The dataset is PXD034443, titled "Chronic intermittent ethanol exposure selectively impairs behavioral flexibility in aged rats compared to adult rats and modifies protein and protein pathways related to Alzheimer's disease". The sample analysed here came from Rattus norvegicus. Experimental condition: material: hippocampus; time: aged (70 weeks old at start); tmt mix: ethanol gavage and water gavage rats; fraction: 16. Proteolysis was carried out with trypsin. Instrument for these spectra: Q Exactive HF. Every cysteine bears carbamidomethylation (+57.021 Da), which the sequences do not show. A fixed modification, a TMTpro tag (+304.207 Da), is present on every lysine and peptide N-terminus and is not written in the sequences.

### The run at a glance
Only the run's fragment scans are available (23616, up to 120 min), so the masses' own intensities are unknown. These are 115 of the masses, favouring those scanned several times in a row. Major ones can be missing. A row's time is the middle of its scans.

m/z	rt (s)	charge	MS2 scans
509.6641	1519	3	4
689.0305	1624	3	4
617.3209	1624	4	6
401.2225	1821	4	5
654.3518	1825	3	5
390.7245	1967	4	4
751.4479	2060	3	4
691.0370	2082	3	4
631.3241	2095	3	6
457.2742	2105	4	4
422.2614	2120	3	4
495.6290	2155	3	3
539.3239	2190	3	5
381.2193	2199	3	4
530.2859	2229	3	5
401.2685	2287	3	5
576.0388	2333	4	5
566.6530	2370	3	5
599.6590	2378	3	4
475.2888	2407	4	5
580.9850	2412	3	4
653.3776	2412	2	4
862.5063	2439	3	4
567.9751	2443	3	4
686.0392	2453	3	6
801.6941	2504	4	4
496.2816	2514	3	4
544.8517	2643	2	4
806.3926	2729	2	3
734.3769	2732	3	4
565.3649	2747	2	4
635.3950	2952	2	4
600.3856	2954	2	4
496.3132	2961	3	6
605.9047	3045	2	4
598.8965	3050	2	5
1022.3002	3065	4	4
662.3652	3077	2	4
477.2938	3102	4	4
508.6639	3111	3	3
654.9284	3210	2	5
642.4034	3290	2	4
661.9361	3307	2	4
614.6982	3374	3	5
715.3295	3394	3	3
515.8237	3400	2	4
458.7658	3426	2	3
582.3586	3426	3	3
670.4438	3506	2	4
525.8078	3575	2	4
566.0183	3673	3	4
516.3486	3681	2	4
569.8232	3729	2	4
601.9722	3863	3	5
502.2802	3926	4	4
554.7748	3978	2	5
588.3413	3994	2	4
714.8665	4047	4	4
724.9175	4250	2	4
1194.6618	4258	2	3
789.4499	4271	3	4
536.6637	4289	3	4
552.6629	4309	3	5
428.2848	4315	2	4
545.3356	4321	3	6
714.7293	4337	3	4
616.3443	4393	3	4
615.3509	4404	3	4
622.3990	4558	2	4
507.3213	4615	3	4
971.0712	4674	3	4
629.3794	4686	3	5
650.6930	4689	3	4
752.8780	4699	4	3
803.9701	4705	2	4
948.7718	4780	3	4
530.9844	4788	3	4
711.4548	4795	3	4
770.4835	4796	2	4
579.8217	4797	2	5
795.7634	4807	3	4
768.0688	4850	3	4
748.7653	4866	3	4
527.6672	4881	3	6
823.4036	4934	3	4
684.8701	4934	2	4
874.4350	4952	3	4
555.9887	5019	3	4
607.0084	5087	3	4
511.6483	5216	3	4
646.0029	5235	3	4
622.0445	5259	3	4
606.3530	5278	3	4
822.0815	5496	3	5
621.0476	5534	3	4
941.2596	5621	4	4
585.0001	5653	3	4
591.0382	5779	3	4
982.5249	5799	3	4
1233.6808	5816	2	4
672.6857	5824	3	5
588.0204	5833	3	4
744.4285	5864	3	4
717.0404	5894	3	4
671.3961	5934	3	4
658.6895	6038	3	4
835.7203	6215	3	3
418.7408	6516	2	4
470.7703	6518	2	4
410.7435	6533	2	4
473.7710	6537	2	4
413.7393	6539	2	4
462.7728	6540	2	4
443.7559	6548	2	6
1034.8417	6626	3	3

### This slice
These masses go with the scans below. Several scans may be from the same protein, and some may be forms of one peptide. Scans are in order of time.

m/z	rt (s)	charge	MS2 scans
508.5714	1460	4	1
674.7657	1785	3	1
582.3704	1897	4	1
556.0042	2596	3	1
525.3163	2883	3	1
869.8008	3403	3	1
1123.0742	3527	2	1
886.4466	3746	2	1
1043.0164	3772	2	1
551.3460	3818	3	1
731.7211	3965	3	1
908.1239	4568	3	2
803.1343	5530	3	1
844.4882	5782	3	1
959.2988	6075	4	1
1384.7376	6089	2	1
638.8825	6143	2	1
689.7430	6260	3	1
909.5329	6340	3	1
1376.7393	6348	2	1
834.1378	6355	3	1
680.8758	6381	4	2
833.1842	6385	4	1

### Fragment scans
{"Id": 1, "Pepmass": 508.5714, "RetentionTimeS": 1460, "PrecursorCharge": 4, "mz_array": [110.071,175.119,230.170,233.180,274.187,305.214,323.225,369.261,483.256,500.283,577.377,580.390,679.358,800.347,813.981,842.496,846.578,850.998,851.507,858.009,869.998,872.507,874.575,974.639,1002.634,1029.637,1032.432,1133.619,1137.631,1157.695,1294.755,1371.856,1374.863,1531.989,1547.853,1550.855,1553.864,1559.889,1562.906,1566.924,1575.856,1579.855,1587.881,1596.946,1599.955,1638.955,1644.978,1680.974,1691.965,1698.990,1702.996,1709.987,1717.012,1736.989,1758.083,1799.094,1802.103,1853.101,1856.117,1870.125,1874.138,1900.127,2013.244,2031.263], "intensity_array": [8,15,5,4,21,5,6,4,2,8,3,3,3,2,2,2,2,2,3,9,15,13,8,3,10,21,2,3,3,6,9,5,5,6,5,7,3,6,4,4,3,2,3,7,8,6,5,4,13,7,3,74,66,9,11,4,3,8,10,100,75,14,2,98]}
Annotation: 175.119 (y1); 274.187 (y2); 500.283 (y4); 1029.637 (y6); 1157.695 (y7); 1294.755 (y8); 369.261 (b1++); 874.575 (b2); 1002.634 (b3); 1531.989 (b5); 1758.083 (b7); 483.256 (y4-NH3); 846.578 (a2); 974.639 (a3); 2031.263 (precursor); 110.071 (Imm-H); 305.214 (whole tag)
First choice: KHQPKPEVR (very high)

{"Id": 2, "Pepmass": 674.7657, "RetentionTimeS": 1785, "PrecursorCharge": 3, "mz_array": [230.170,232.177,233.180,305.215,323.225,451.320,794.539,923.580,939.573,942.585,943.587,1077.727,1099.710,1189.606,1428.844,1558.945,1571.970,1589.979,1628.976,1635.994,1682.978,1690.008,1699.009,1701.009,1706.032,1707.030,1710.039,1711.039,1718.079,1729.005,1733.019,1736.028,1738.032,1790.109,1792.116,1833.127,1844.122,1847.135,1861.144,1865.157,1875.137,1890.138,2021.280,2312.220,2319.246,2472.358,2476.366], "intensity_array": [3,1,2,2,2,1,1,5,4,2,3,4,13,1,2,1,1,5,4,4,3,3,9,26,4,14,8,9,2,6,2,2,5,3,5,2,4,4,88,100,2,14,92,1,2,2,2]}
Annotation: 451.320 (y1); 1099.710 (y4); 794.539 (b2); 923.580 (b3); 1571.970 (b6); 305.215 (whole tag)
First choice: GKEEKSK (very low); alternatively GKEPPKK with a sodium ion in place of a proton (+21.982 Da) (unlocalised) (very low)

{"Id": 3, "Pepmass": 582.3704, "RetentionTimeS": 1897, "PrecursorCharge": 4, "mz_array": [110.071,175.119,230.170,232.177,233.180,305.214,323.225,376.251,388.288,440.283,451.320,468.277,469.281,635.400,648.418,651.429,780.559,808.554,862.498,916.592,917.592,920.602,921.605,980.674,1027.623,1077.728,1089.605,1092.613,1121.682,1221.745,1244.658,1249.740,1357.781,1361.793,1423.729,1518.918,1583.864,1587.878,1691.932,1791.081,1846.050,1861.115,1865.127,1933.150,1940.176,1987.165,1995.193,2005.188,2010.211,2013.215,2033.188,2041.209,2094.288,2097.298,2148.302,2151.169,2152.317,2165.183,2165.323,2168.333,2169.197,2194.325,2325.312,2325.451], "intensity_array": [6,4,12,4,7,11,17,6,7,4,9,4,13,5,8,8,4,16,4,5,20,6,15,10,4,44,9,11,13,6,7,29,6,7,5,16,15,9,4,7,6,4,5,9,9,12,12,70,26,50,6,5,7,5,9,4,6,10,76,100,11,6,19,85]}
Annotation: 451.320 (y1); 980.674 (y3); 1077.728 (y4); 1518.918 (y8); 376.251 (b1); 808.554 (b2); 1121.682 (b5); 1249.740 (b6); 780.559 (a2); 1221.745 (a6); 305.214 (whole tag)
First choice: AKPSEQPPKK (very high)

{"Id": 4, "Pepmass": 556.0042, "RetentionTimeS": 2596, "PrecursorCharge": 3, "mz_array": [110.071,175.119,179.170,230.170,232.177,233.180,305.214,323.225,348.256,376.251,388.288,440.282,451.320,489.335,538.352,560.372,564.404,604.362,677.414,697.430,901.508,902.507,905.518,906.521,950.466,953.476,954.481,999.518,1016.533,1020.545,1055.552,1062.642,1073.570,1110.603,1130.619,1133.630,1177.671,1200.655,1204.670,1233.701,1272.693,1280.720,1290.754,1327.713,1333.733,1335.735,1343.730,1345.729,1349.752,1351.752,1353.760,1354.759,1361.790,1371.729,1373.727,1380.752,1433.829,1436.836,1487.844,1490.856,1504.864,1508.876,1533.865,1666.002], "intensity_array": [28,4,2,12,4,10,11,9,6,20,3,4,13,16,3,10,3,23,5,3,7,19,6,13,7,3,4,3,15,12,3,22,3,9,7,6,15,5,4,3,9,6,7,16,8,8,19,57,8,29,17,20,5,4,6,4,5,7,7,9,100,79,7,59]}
Annotation: none
First choice: none found

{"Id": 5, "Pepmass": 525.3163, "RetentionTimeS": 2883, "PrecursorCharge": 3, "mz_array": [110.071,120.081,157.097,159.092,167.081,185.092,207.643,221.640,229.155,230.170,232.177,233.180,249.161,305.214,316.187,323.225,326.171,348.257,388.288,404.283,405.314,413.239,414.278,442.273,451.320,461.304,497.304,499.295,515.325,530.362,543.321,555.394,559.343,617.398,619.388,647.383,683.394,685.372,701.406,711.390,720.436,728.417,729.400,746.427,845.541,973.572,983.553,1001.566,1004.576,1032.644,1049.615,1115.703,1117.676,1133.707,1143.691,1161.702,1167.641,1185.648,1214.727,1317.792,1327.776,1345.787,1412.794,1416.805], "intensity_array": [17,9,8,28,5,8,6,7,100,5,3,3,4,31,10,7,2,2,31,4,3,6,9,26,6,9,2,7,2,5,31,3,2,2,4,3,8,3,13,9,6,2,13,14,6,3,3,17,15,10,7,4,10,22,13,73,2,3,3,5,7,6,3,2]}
Annotation: 229.155 (y2); 316.187 (y3); 413.239 (y4); 845.541 (y5); 442.273 (b1); 221.640 (b1++); 543.321 (b2); 729.400 (b3); 1161.702 (b4); 1345.787 (b6); 711.390 (b3-H2O); 1143.691 (b4-H2O); 1327.776 (b6-H2O); 414.278 (a1); 515.325 (a2); 701.406 (a3); 1133.707 (a4); 1317.792 (a6); 157.097 (int PS-CO); 167.081 (int PS-H2O); 185.092 (int PS); 530.362 (int KP); 617.398 (int KPS); 619.388 (int WK); 720.436 (int TWK); 110.071 (Imm-H); 159.092 (Imm-W); 305.214 (whole tag)
First choice: HTWKPSPL (very high)

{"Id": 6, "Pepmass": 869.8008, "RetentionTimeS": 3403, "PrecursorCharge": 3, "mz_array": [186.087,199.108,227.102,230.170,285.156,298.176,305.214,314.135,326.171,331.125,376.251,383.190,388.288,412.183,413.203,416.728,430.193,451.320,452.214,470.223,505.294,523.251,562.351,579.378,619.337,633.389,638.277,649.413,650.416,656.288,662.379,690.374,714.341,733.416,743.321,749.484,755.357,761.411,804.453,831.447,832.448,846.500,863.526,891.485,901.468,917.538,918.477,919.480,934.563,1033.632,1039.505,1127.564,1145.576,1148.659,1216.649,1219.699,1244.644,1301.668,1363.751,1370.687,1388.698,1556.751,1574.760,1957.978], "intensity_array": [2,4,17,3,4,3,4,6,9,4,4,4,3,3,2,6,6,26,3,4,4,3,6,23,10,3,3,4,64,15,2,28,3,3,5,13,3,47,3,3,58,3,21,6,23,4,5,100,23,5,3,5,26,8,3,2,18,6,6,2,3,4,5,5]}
Annotation: 451.320 (y1); 579.378 (y2); 650.416 (y3); 749.484 (y4); 863.526 (y5); 934.563 (y6); 1033.632 (y7); 1148.659 (y8); 1219.699 (y9); 1363.751 (y11); 376.251 (b1); 505.294 (b2); 619.337 (b3); 690.374 (b4); 761.411 (b5); 832.448 (b6); 919.480 (b7); 1145.576 (b9); 1244.644 (b10); 1301.668 (b11); 1388.698 (b12); 1574.760 (b14); 1957.978 (b18); 562.351 (y2-NH3); 633.389 (y3-NH3); 846.500 (y5-NH3); 917.538 (y6-NH3); 901.468 (b7-H2O); 1127.564 (b9-H2O); 1370.687 (b12-H2O); 1556.751 (b14-H2O); 662.379 (a4); 733.416 (a5); 804.453 (a6); 891.485 (a7); 1216.649 (a10); 186.087 (int NA); 199.108 (int PE-CO); 227.102 (int PE); 285.156 (int VAN); 314.135 (int SPE); 326.171 (int PEV); 331.125 (int GSAD); 383.190 (int PEVG); 413.203 (int SPEV); 470.223 (int PEVGS); 305.214 (whole tag)
First choice: AENAAASPEVGSADVANVAQK (very high)

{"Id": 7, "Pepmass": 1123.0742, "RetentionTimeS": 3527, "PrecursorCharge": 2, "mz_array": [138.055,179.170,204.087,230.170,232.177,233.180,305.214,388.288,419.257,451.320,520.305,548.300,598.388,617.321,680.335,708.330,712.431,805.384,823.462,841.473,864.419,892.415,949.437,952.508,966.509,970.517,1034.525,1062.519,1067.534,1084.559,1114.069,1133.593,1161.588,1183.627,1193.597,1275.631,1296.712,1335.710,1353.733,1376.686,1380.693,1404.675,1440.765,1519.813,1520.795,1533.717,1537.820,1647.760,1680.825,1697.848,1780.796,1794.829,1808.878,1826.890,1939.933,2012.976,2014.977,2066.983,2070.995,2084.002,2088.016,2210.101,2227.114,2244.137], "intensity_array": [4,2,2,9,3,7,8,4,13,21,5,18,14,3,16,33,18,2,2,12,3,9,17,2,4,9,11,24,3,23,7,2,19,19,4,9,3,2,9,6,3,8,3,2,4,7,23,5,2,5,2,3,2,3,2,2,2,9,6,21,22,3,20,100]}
Annotation: 451.320 (y1); 598.388 (y2); 712.431 (y3); 841.473 (y4); 970.517 (y5); 1084.559 (y6); 1183.627 (y7); 1296.712 (y8); 1353.733 (y9); 1440.765 (y10); 1537.820 (y11); 1697.848 (y12); 1826.890 (y13); 419.257 (b1); 548.300 (b2); 708.330 (b3); 805.384 (b4); 892.415 (b5); 949.437 (b6); 1062.519 (b7); 1161.588 (b8); 1275.631 (b9); 1404.675 (b10); 1533.717 (b11); 1647.760 (b12); 1794.829 (b13); 823.462 (y4-H2O); 952.508 (y5-H2O); 1067.534 (y6-NH3); 1519.813 (y11-H2O); 1520.795 (y11-NH3); 1680.825 (y12-NH3); 1808.878 (y13-H2O); 520.305 (a2); 680.335 (a3); 864.419 (a5); 1034.525 (a7); 1133.593 (a8); 1376.686 (a10); 1114.069 (precursor-H2O++); 305.214 (whole tag)
First choice: NECPSGIVNEENFK (very high)

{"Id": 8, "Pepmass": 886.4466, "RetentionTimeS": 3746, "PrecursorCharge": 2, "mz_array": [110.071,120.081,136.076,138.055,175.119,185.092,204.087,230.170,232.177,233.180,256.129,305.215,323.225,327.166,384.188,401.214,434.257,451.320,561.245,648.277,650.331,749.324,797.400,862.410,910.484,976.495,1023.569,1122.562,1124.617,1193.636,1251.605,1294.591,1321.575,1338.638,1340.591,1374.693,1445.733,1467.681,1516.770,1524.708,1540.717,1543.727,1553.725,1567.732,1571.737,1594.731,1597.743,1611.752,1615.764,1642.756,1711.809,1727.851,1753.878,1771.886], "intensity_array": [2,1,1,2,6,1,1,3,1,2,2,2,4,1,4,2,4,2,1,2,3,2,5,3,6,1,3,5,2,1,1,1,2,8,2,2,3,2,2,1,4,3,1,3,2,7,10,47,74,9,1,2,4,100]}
Annotation: 175.119 (y1); 401.214 (y3); 561.245 (y4); 648.277 (y5); 749.324 (y6); 862.410 (y7); 1122.562 (y9); 1251.605 (y10); 1338.638 (y11); 434.257 (b1); 650.331 (b3); 797.400 (b4); 910.484 (b5); 1023.569 (b6); 1124.617 (b7); 384.188 (y3-NH3); 1193.636 (b8-H2O); 1771.886 (precursor); 120.081 (Imm-F); 305.215 (whole tag)
First choice: ESEFLLTSCPER (very high)

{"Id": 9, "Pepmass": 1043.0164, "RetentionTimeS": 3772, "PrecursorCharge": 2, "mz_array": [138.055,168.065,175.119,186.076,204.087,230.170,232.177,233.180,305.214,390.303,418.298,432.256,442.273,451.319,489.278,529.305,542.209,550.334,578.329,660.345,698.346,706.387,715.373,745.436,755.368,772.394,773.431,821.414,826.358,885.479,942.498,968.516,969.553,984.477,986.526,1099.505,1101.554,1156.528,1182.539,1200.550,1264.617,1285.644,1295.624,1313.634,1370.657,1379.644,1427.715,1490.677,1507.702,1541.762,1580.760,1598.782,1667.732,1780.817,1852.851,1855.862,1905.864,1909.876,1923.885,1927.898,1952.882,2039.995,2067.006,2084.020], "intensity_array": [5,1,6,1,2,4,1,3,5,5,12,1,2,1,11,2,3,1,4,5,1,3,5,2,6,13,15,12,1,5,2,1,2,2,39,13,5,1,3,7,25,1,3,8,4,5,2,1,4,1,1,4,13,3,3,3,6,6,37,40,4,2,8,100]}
Annotation: 175.119 (y1); 432.256 (y4); 489.278 (y5); 715.373 (y7); 772.394 (y8); 885.479 (y9); 986.526 (y10); 1101.554 (y11); 1264.617 (y12); 1379.644 (y13); 1507.702 (y14); 1667.732 (y15); 418.298 (b1); 578.329 (b2); 706.387 (b3); 821.414 (b4); 984.477 (b5); 1099.505 (b6); 1200.550 (b7); 1313.634 (b8); 1370.657 (b9); 698.346 (y7-NH3); 755.368 (y8-NH3); 968.516 (y10-H2O); 1490.677 (y14-NH3); 1182.539 (b7-H2O); 1295.624 (b8-H2O); 390.303 (a1); 550.334 (a2); 1285.644 (a8); 305.214 (whole tag)
First choice: LCQDYDTIGPEGGSLR (very high)

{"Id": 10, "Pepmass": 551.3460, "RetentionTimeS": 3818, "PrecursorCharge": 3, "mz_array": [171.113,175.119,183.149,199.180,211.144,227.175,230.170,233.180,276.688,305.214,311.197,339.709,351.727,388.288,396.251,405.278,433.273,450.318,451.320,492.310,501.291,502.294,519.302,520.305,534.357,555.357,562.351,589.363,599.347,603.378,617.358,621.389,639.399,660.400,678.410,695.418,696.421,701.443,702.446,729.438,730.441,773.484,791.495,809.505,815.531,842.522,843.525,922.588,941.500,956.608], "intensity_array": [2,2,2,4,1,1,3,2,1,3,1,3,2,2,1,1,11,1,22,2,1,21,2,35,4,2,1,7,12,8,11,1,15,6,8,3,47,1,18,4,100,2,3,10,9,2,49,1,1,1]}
Annotation: 451.320 (y1); 276.688 (y2++); 639.399 (y3); 696.421 (y4); 809.505 (y5); 922.588 (y6); 433.273 (b1); 520.305 (b2); 617.358 (b3); 730.441 (b4); 843.525 (b5); 956.608 (b6); 534.357 (y2-H2O); 621.389 (y3-H2O); 311.197 (y3-H2O++); 678.410 (y4-H2O); 339.709 (y4-H2O++); 791.495 (y5-H2O); 396.251 (y5-H2O++); 502.294 (b2-H2O); 599.347 (b3-H2O); 405.278 (a1); 492.310 (a2); 589.363 (a3); 702.446 (a4); 815.531 (a5); 171.113 (int IG); 183.149 (int PL-CO); 199.180 (int LL-CO); 211.144 (int PL); 227.175 (int LL); 305.214 (whole tag)
First choice: QSPLLIGSTK (very high)

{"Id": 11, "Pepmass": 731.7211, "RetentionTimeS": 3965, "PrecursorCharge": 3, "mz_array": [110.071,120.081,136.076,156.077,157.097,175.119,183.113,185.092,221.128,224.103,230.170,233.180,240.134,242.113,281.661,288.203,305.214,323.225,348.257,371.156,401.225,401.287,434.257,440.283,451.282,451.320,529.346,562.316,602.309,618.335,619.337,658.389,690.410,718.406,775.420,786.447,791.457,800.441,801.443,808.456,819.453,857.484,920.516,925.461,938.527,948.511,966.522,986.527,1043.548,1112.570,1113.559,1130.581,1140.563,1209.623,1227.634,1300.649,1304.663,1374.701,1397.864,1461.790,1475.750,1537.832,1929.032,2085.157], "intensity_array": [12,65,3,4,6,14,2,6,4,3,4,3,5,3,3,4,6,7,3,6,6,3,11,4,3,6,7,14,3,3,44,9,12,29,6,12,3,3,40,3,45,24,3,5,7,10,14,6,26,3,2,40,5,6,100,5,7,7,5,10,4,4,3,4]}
Annotation: 175.119 (y1); 288.203 (y2); 401.287 (y3); 529.346 (y4); 658.389 (y5); 786.447 (y6); 857.484 (y7); 986.527 (y8); 1043.548 (y9); 1130.581 (y10); 1227.634 (y11); 1374.701 (y12); 1475.750 (y13); 434.257 (b1); 562.316 (b2); 619.337 (b3); 718.406 (b4); 819.453 (b5); 966.522 (b6); 1112.570 (y10-H2O); 1113.559 (y10-NH3); 1209.623 (y11-H2O); 602.309 (b3-NH3); 801.443 (b5-H2O); 948.511 (b6-H2O); 690.410 (a4); 791.457 (a5); 938.527 (a6); 157.097 (int GV); 185.092 (int PS); 224.103 (int PSG-H2O); 242.113 (int PSG); 371.156 (int PSGE); 120.081 (Imm-F); 305.214 (whole tag)
First choice: EQGVTFPSGEAQEQLIR (very high)

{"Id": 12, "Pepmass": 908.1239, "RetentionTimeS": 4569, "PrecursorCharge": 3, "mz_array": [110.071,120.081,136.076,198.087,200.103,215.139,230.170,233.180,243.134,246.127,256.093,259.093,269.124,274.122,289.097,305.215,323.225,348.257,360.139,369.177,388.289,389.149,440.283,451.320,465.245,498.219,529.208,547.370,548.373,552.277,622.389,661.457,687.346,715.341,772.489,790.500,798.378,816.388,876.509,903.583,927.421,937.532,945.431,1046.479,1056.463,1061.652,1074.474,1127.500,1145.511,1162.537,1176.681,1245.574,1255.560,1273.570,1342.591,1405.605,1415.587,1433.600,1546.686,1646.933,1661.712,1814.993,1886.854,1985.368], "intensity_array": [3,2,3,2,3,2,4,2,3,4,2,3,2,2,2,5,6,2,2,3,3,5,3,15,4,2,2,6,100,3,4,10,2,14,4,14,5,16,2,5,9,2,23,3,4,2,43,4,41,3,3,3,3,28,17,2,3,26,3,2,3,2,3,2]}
Annotation: 451.320 (y1); 548.373 (y2); 661.457 (y3); 790.500 (y4); 903.583 (y5); 1061.652 (y7); 1176.681 (y8); 465.245 (b1); 552.277 (b2); 715.341 (b3); 816.388 (b4); 945.431 (b5); 1074.474 (b6); 1145.511 (b7); 1273.570 (b8); 1433.600 (b9); 1546.686 (b10); 1661.712 (b11); 772.489 (y4-H2O); 798.378 (b4-H2O); 927.421 (b5-H2O); 1056.463 (b6-H2O); 1127.500 (b7-H2O); 1255.560 (b8-H2O); 1415.587 (b9-H2O); 687.346 (a3); 1046.479 (a6); 1245.574 (a8); 1405.605 (a9); 200.103 (int AQ); 215.139 (int TI); 243.134 (int IE); 246.127 (int CI-CO); 259.093 (int EE); 274.122 (int CI); 289.097 (int QC); 360.139 (int TEE); 389.149 (int CID); 136.076 (Imm-Y); 305.215 (whole tag)
First choice: CSYTEEAQCIDGTIEIPK (very high)

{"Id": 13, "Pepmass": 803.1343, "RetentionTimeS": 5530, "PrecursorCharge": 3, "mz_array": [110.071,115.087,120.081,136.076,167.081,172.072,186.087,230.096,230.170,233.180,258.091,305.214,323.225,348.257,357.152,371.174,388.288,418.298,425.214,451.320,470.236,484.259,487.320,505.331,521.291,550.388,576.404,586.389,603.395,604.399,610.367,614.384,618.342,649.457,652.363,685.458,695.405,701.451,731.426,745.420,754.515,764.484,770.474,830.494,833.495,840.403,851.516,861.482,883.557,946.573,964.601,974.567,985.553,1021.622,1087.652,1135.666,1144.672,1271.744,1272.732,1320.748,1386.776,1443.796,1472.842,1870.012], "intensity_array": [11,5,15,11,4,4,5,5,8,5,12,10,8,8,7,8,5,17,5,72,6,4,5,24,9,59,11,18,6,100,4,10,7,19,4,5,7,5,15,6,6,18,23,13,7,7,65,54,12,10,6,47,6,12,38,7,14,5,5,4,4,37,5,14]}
Annotation: 451.320 (y1); 550.388 (y2); 649.457 (y3); 764.484 (y4); 851.516 (y5); 964.601 (y6); 1021.622 (y7); 1135.666 (y8); 1320.748 (y10); 418.298 (b1); 505.331 (b2); 604.399 (b3); 701.451 (b4); 861.482 (b5); 974.567 (b6); 1087.652 (b7); 1144.672 (b8); 1272.732 (b9); 1386.776 (b10); 1443.796 (b11); 652.363 (y10-NH3++); 487.320 (b2-H2O); 586.389 (b3-H2O); 576.404 (a3); 946.573 (a6); 172.072 (int NG); 186.087 (int GQ); 230.096 (int PC-CO); 258.091 (int PC); 357.152 (int GQNG); 371.174 (int PCI); 484.259 (int PCIL); 305.214 (whole tag)
First choice: LSVPCILGQNGISDVVK (very high)

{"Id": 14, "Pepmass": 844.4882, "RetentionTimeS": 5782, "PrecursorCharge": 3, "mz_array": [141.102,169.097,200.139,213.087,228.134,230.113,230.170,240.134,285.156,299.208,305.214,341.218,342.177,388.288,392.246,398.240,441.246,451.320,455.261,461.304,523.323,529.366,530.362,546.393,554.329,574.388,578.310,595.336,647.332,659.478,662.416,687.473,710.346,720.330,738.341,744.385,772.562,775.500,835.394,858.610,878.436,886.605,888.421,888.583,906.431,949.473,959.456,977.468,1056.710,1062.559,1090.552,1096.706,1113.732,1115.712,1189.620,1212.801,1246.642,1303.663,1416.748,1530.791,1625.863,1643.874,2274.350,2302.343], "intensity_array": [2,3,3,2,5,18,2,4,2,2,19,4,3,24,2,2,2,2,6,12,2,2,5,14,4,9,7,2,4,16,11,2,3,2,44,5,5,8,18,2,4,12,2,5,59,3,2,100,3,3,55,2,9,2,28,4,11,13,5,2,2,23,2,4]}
Annotation: 230.113 (y2); 662.416 (y3); 775.500 (y4); 888.583 (y5); 1115.712 (y7); 392.246 (b1); 578.310 (b3); 738.341 (b4); 835.394 (b5); 906.431 (b6); 977.468 (b7); 1090.552 (b8); 1189.620 (b9); 1246.642 (b10); 1303.663 (b11); 1416.748 (b12); 1530.791 (b13); 1643.874 (b14); 2302.343 (b17); 213.087 (y2-NH3); 720.330 (b4-H2O); 888.421 (b6-H2O); 959.456 (b7-H2O); 1625.863 (b14-H2O); 710.346 (a4); 878.436 (a6); 949.473 (a7); 1062.559 (a8); 2274.350 (a17); 141.102 (int PA-CO); 169.097 (int PA); 200.139 (int IN-CO); 228.134 (int IN); 240.134 (int PAA); 285.156 (int GIN); 341.218 (int INL); 342.177 (int GGIN); 398.240 (int GINL); 530.362 (int KP); 546.393 (int LK); 659.478 (int LLK); 772.562 (int LLLK); 305.214 (whole tag)
First choice: SGECPAAIVGGINLLLKPN (very high)

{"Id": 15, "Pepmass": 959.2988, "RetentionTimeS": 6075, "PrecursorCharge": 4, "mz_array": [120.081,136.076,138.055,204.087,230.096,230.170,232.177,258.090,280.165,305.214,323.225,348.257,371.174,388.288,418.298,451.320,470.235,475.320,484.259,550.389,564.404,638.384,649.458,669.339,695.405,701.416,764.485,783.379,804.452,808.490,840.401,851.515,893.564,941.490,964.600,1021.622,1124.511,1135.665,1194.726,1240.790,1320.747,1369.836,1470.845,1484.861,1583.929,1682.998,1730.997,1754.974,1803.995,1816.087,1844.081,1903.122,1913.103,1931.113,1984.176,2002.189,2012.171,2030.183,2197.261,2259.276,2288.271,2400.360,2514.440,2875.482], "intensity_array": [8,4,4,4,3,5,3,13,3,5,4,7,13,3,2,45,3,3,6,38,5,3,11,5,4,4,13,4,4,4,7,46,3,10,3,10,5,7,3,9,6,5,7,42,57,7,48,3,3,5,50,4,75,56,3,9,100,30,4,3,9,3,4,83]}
Annotation: 451.320 (y1); 550.389 (y2); 649.458 (y3); 764.485 (y4); 851.515 (y5); 964.600 (y6); 1021.622 (y7); 1135.665 (y8); 1320.747 (y10); 1803.995 (y14); 475.320 (b2); 638.384 (b3); 695.405 (b4); 808.490 (b5); 1240.790 (b6); 1369.836 (b7); 1484.861 (b8); 1583.929 (b9); 1730.997 (b10); 1844.081 (b11); 1931.113 (b12); 2030.183 (b13); 2400.360 (b16); 1913.103 (b12-H2O); 2012.171 (b13-H2O); 1816.087 (a11); 1903.122 (a12); 2002.189 (a13); 230.096 (int PC-CO); 258.090 (int PC); 371.174 (int PCI); 484.259 (int PCIL); 669.339 (int PCILGQ); 120.081 (Imm-F); 136.076 (Imm-Y); 305.214 (whole tag)
First choice: GLYGIKEDVFLSVPCILGQNGISDVVK selected as M+1 (very high)

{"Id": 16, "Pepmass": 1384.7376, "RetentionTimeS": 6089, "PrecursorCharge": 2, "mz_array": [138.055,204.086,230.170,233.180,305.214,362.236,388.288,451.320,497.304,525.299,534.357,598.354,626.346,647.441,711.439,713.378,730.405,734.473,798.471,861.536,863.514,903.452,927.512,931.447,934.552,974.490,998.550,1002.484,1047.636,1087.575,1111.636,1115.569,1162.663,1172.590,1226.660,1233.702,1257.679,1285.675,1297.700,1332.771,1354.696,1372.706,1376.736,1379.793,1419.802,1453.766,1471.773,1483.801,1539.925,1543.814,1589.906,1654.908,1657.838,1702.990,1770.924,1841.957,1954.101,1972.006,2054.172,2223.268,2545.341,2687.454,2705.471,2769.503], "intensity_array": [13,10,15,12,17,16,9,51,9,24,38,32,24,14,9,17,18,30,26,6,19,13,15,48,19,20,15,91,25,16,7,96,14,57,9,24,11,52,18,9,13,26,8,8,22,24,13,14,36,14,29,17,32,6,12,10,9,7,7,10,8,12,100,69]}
Annotation: 451.320 (y1); 598.354 (y2); 711.439 (y3); 798.471 (y4); 927.512 (y5); 998.550 (y6); 1111.636 (y7); 1226.660 (y8); 1297.700 (y9); 1483.801 (y11); 362.236 (b1); 525.299 (b2); 626.346 (b3); 713.378 (b4); 931.447 (b5); 1002.484 (b6); 1115.569 (b7); 1172.590 (b8); 1285.675 (b9); 1372.706 (b10); 1471.773 (b11); 1657.838 (b13); 1770.924 (b14); 1841.957 (b15); 534.357 (y2-CH4SO); 647.441 (y3-CH4SO); 734.473 (y4-CH4SO); 863.514 (y5-CH4SO); 934.552 (y6-CH4SO); 1047.636 (y7-CH4SO); 1162.663 (y8-CH4SO); 1233.702 (y9-CH4SO); 1332.771 (y10-CH4SO); 1419.802 (y11-CH4SO); 1589.906 (y13-CH4SO); 1702.990 (y14-CH4SO); 1354.696 (b10-H2O); 1453.766 (b11-H2O); 497.304 (a2); 903.452 (a5); 974.490 (a6); 1087.575 (a7); 1257.679 (a9); 305.214 (whole tag)
First choice: GYTSW[Dioxidation]AIGLSVADLAESIM[Oxidation]K (high)

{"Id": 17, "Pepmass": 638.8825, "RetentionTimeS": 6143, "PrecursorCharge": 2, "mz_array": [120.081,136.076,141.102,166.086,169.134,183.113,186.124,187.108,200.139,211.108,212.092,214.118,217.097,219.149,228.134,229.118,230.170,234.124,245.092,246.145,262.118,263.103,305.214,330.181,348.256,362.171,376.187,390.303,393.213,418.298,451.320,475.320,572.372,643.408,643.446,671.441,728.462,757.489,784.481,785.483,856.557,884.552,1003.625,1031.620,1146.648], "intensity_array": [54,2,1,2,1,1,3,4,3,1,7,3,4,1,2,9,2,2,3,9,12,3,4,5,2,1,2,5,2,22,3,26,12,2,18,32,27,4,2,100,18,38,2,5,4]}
Annotation: 246.145 (y2); 393.213 (y3); 418.298 (b1); 475.320 (b2); 572.372 (b3); 671.441 (b4); 728.462 (b5); 785.483 (b6); 884.552 (b7); 1031.620 (b8); 228.134 (y2-H2O); 229.118 (y2-NH3); 376.187 (y3-NH3); 390.303 (a1); 643.446 (a4); 757.489 (a6); 856.557 (a7); 1003.625 (a8); 214.118 (int VGG); 234.124 (int FN-CO); 262.118 (int FN); 120.081 (Imm-F); 305.214 (whole tag)
First choice: LGPVGGVFNL (very high)

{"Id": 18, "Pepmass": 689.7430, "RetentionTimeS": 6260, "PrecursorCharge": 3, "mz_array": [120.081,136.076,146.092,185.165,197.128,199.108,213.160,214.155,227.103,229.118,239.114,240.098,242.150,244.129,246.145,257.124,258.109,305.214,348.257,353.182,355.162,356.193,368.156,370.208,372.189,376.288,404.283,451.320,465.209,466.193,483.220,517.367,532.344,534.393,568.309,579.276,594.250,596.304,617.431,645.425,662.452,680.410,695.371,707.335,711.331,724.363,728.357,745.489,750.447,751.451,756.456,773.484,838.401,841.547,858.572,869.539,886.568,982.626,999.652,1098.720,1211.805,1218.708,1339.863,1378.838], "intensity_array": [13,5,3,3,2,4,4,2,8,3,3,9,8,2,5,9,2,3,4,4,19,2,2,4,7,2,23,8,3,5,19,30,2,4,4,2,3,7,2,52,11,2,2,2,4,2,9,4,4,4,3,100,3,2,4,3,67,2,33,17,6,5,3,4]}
Annotation: 246.145 (y2); 728.357 (y6); 404.283 (b1); 517.367 (b2); 645.425 (b3); 773.484 (b4); 886.568 (b5); 999.652 (b6); 1098.720 (b7); 1211.805 (b8); 1339.863 (b9); 229.118 (y2-NH3); 356.193 (y3-H2O); 711.331 (y6-NH3); 838.401 (y7-H2O); 756.456 (b4-NH3); 869.539 (b5-NH3); 982.626 (b6-NH3); 376.288 (a1); 617.431 (a3); 745.489 (a4); 858.572 (a5); 185.165 (int LV-CO); 199.108 (int PE-CO); 213.160 (int LV); 214.155 (int LQ-CO); 227.103 (int PE); 240.098 (int EQ-H2O); 242.150 (int LQ); 257.124 (int QQ); 258.109 (int EQ); 355.162 (int QPE); 370.208 (int LQQ); 483.220 (int QPEQ); 596.304 (int PEQQL); 305.214 (whole tag)
First choice: VLQQLLVLQPEQQLN (very high)

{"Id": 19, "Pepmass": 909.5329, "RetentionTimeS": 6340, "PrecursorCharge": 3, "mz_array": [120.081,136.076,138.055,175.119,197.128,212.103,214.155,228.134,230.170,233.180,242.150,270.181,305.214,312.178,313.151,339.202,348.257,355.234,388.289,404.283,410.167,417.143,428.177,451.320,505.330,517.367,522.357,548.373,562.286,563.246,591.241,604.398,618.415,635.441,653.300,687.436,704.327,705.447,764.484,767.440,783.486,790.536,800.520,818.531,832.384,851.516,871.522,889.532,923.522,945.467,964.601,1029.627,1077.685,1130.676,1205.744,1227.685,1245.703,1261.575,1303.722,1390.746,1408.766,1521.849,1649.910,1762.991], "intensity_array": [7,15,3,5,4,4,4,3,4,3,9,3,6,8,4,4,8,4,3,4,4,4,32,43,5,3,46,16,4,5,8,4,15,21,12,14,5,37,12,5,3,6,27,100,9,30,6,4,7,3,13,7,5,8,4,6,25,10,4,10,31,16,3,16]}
Annotation: 451.320 (y1); 522.357 (y2); 635.441 (y3); 764.484 (y4); 851.516 (y5); 964.601 (y6); 1077.685 (y7); 1205.744 (y8); 505.330 (b2); 618.415 (b3); 705.447 (b4); 818.531 (b5); 1029.627 (b7); 1130.676 (b8); 1245.703 (b9); 1408.766 (b10); 1521.849 (b11); 1649.910 (b12); 1762.991 (b13); 687.436 (b4-H2O); 800.520 (b5-H2O); 1227.685 (b9-H2O); 1390.746 (b10-H2O); 790.536 (a5); 212.103 (int PN); 214.155 (int IQ-CO); 242.150 (int IQ); 313.151 (int PNT); 355.234 (int IQL); 428.177 (int PNTD); 591.241 (int PNTDY); 704.327 (int PNTDYI); 136.076 (Imm-Y); 305.214 (whole tag)
First choice: SLLSLPNTDYIQLLSEIAK (very high)

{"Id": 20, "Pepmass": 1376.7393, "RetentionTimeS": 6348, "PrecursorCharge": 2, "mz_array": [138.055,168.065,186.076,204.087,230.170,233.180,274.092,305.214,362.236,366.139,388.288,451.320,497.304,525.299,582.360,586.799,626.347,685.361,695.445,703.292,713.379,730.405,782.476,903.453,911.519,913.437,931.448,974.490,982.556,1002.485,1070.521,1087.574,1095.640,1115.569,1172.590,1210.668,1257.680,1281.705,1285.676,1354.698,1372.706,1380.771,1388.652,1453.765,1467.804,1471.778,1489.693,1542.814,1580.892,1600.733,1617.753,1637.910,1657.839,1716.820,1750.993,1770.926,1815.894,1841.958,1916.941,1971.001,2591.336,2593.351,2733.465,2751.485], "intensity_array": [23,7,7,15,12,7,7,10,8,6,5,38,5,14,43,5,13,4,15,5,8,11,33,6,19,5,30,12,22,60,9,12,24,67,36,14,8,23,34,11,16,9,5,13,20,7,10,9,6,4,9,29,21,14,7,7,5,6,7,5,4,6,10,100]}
Against scan 16, this peptide measures about 16.00 Da lighter. Shared peaks include scan 16's b8, b9, b10, b11, b13, b14, b15 and y1. Shifted by that mass: scan 16's y2 to 582.360, y3 to 695.445, y4 to 782.476, y5 to 911.519, y6 to 982.556.
Annotation: 451.320 (y1); 582.360 (y2); 695.445 (y3); 782.476 (y4); 911.519 (y5); 982.556 (y6); 1095.640 (y7); 1210.668 (y8); 1281.705 (y9); 1380.771 (y10); 1467.804 (y11); 1580.892 (y12); 1637.910 (y13); 1750.993 (y14); 362.236 (b1); 525.299 (b2); 626.347 (b3); 713.379 (b4); 931.448 (b5); 1002.485 (b6); 1115.569 (b7); 1172.590 (b8); 1285.676 (b9); 1372.706 (b10); 1471.778 (b11); 1542.814 (b12); 1657.839 (b13); 1770.926 (b14); 1841.958 (b15); 1971.001 (b16); 913.437 (b5-H2O); 1354.698 (b10-H2O); 1453.765 (b11-H2O); 497.304 (a2); 903.453 (a5); 974.490 (a6); 1087.574 (a7); 1257.680 (a9); 305.214 (whole tag)
First choice: GYTSW[Dioxidation]AIGLSVADLAESIMK (high)

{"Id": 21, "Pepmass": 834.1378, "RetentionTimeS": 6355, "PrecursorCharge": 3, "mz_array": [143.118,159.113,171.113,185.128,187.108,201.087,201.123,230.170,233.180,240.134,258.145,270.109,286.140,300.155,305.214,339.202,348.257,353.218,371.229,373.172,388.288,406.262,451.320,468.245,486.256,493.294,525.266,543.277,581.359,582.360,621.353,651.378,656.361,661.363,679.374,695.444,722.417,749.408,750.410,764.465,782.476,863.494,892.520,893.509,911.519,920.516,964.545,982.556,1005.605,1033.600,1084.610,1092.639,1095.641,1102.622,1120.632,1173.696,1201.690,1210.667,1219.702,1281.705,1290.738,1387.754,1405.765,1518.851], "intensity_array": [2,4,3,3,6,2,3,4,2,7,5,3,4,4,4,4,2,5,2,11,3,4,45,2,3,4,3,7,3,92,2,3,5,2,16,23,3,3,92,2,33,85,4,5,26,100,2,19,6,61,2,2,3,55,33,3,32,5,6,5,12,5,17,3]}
Against scan 20, the neutral mass is about 252.07 Da lighter. Shared peaks include scan 20's y2, y3, y4, y5, y6, y7, y8 and y9. Shifted by that mass: that scan's b5 to 679.374 (b3 here), b6 to 750.410 (b4 here), b7 to 863.494 (b5 here), b8 to 920.516 (b6 here), b9 to 1033.600 (b7 here).
Annotation: 451.320 (y1); 582.360 (y2); 695.444 (y3); 782.476 (y4); 911.519 (y5); 982.556 (y6); 1095.641 (y7); 1210.667 (y8); 1281.705 (y9); 406.262 (b1); 493.294 (b2); 679.374 (b3); 750.410 (b4); 863.494 (b5); 920.516 (b6); 1033.600 (b7); 1120.632 (b8); 1219.702 (b9); 1290.738 (b10); 1405.765 (b11); 1518.851 (b12); 764.465 (y4-H2O); 893.509 (y5-H2O); 964.545 (y6-H2O); 661.363 (b3-H2O); 1102.622 (b8-H2O); 1201.690 (b9-H2O); 1387.754 (b11-H2O); 651.378 (a3); 722.417 (a4); 892.520 (a6); 1005.605 (a7); 1092.639 (a8); 143.118 (int IG-CO); 159.113 (int SV-CO); 171.113 (int IG); 185.128 (int AI); 187.108 (int SV); 201.087 (int AE); 201.123 (int LS); 240.134 (int GLS-H2O); 258.145 (int GLS); 286.140 (int VAD); 300.155 (int ADL); 371.229 (int IGLS); 373.172 (int SVAD); 305.214 (whole tag)
First choice: TSWAIGLSVADLAESIMK (very high)

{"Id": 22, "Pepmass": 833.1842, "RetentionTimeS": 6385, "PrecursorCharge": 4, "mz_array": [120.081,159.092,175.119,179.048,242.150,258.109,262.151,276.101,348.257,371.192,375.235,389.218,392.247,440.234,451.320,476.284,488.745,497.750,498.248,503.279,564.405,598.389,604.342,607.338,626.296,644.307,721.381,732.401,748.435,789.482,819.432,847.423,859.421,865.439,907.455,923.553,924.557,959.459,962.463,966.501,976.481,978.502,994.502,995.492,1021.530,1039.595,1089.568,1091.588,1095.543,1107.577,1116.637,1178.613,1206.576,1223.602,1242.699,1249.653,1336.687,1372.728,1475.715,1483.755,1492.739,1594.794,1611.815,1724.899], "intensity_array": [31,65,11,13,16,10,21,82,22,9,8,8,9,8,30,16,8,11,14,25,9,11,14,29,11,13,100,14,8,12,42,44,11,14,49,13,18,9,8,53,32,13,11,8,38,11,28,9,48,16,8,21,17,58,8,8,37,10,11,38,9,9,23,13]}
Annotation: 175.119 (y1); 262.151 (y2); 375.235 (y3); 476.284 (y4); 604.342 (y5); 732.401 (y6); 819.432 (y7); 966.501 (y8); 1095.543 (y9); 1223.602 (y10); 1336.687 (y11); 1483.755 (y12); 1611.815 (y13); 1724.899 (y14); 392.247 (b1); 607.338 (b3); 721.381 (b4); 907.455 (b5); 994.502 (b6); 1107.577 (b7); 1178.613 (b8); 1249.653 (b9); 1492.739 (b12); 1206.576 (y10-NH3); 1594.794 (y13-NH3); 976.481 (b6-H2O); 1089.568 (b7-H2O); 1475.715 (b12-NH3); 242.150 (int LQ); 258.109 (int QE); 371.192 (int LQE); 389.218 (int LQF); 120.081 (Imm-F); 159.092 (Imm-W)
First choice: SSQNWSLAADAGLLQFLQEFSQQTISR (very high)

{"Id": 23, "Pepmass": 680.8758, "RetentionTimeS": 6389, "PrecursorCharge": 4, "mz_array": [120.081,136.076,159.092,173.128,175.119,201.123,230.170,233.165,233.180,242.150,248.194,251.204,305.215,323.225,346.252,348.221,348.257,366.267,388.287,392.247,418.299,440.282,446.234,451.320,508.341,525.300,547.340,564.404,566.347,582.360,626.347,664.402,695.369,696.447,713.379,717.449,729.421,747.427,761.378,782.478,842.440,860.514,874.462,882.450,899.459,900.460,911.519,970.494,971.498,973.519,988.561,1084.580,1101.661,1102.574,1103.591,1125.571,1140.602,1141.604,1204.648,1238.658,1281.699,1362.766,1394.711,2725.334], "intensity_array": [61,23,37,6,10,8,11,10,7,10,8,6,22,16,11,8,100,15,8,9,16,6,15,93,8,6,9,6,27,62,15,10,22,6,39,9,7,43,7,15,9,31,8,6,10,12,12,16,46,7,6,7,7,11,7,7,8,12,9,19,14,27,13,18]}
Against scan 20, the neutral mass is about 31.99 Da lighter. Recurring here: that scan's b2, b3, b4, y1, y2, y4, y5 and y9. Moved by the same mass: that scan's b5 to 899.459, b6 to 970.494, b8 to 1140.602.
Annotation: 451.320 (y1); 582.360 (y2); 782.478 (y4); 911.519 (y5); 1281.699 (y9); 525.300 (b2); 626.347 (b3); 713.379 (b4); 899.459 (b5); 970.494 (b6); 1140.602 (b8); 1362.766 (y10-H2O); 695.369 (b4-H2O); 242.150 (int AIG); 136.076 (Imm-Y); 159.092 (Imm-W); 305.215 (whole tag)
First choice: GYTSWAIGLSVADLAESIMK (very high)

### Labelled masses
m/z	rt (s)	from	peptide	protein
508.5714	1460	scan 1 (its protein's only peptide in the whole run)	KHQPKPEVR	Zbtb11 (rests on one peptide)
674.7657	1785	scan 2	GKEEKSK (only a guess)	-
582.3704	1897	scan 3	AKPSEQPPKK	Washc2
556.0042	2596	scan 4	unassigned	-
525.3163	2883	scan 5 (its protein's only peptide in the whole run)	HTWKPSPL	Mtfr1l (rests on one peptide)
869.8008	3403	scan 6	AENAAASPEVGSADVANVAQK	Washc2
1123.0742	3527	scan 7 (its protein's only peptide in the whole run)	NECPSGIVNEENFK	Kcnip2 (rests on one peptide)
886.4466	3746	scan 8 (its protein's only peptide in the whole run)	ESEFLLTSCPER	Fcgrt (rests on one peptide)
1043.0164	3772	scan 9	LCQDYDTIGPEGGSLR	Ank1
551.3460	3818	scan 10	QSPLLIGSTK	Fasn
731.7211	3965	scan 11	EQGVTFPSGEAQEQLIR	Fasn
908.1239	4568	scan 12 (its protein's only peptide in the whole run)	CSYTEEAQCIDGTIEIPK	Apoh (rests on one peptide)
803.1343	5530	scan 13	LSVPCILGQNGISDVVK	Ldha
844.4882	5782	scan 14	SGECPAAIVGGINLLLKPN	Fasn
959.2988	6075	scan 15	GLYGIKEDVFLSVPCILGQNGISDVVK selected as M+1	Ldha
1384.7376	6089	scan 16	GYTSW[Dioxidation]AIGLSVADLAESIM[Oxidation]K	Ldha
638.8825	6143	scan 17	LGPVGGVFNL	Fasn
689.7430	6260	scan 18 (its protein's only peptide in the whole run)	VLQQLLVLQPEQQLN	Cds1 (rests on one peptide)
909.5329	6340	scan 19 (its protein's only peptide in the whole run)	SLLSLPNTDYIQLLSEIAK	Prkra (rests on one peptide)
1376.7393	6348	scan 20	GYTSW[Dioxidation]AIGLSVADLAESIMK	Ldha
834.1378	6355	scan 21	TSWAIGLSVADLAESIMK	Ldha
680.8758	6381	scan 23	GYTSWAIGLSVADLAESIMK	Ldha
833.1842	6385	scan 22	SSQNWSLAADAGLLQFLQEFSQQTISR	Washc2

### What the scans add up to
- Scans 3, 6 and 22: 3 peptides of WASH complex subunit 2 (Washc2, Q80X08). These scans cover residues 30-56, 595-604 and 738-758 of its 1328 residues.
- Scans 10, 11, 14 and 17: 4 peptides of Fatty acid synthase (Fasn, P12785). These scans cover residues 177-195, 258-274, 317-326 and 1956-1965 of its 2505 residues.
- Scans 13, 15, 16, 20, 21 and 23: 4 peptides of L-lactate dehydrogenase A chain (Ldha, P04642). These scans cover residues 246-265 and 279-305 of its 332 residues.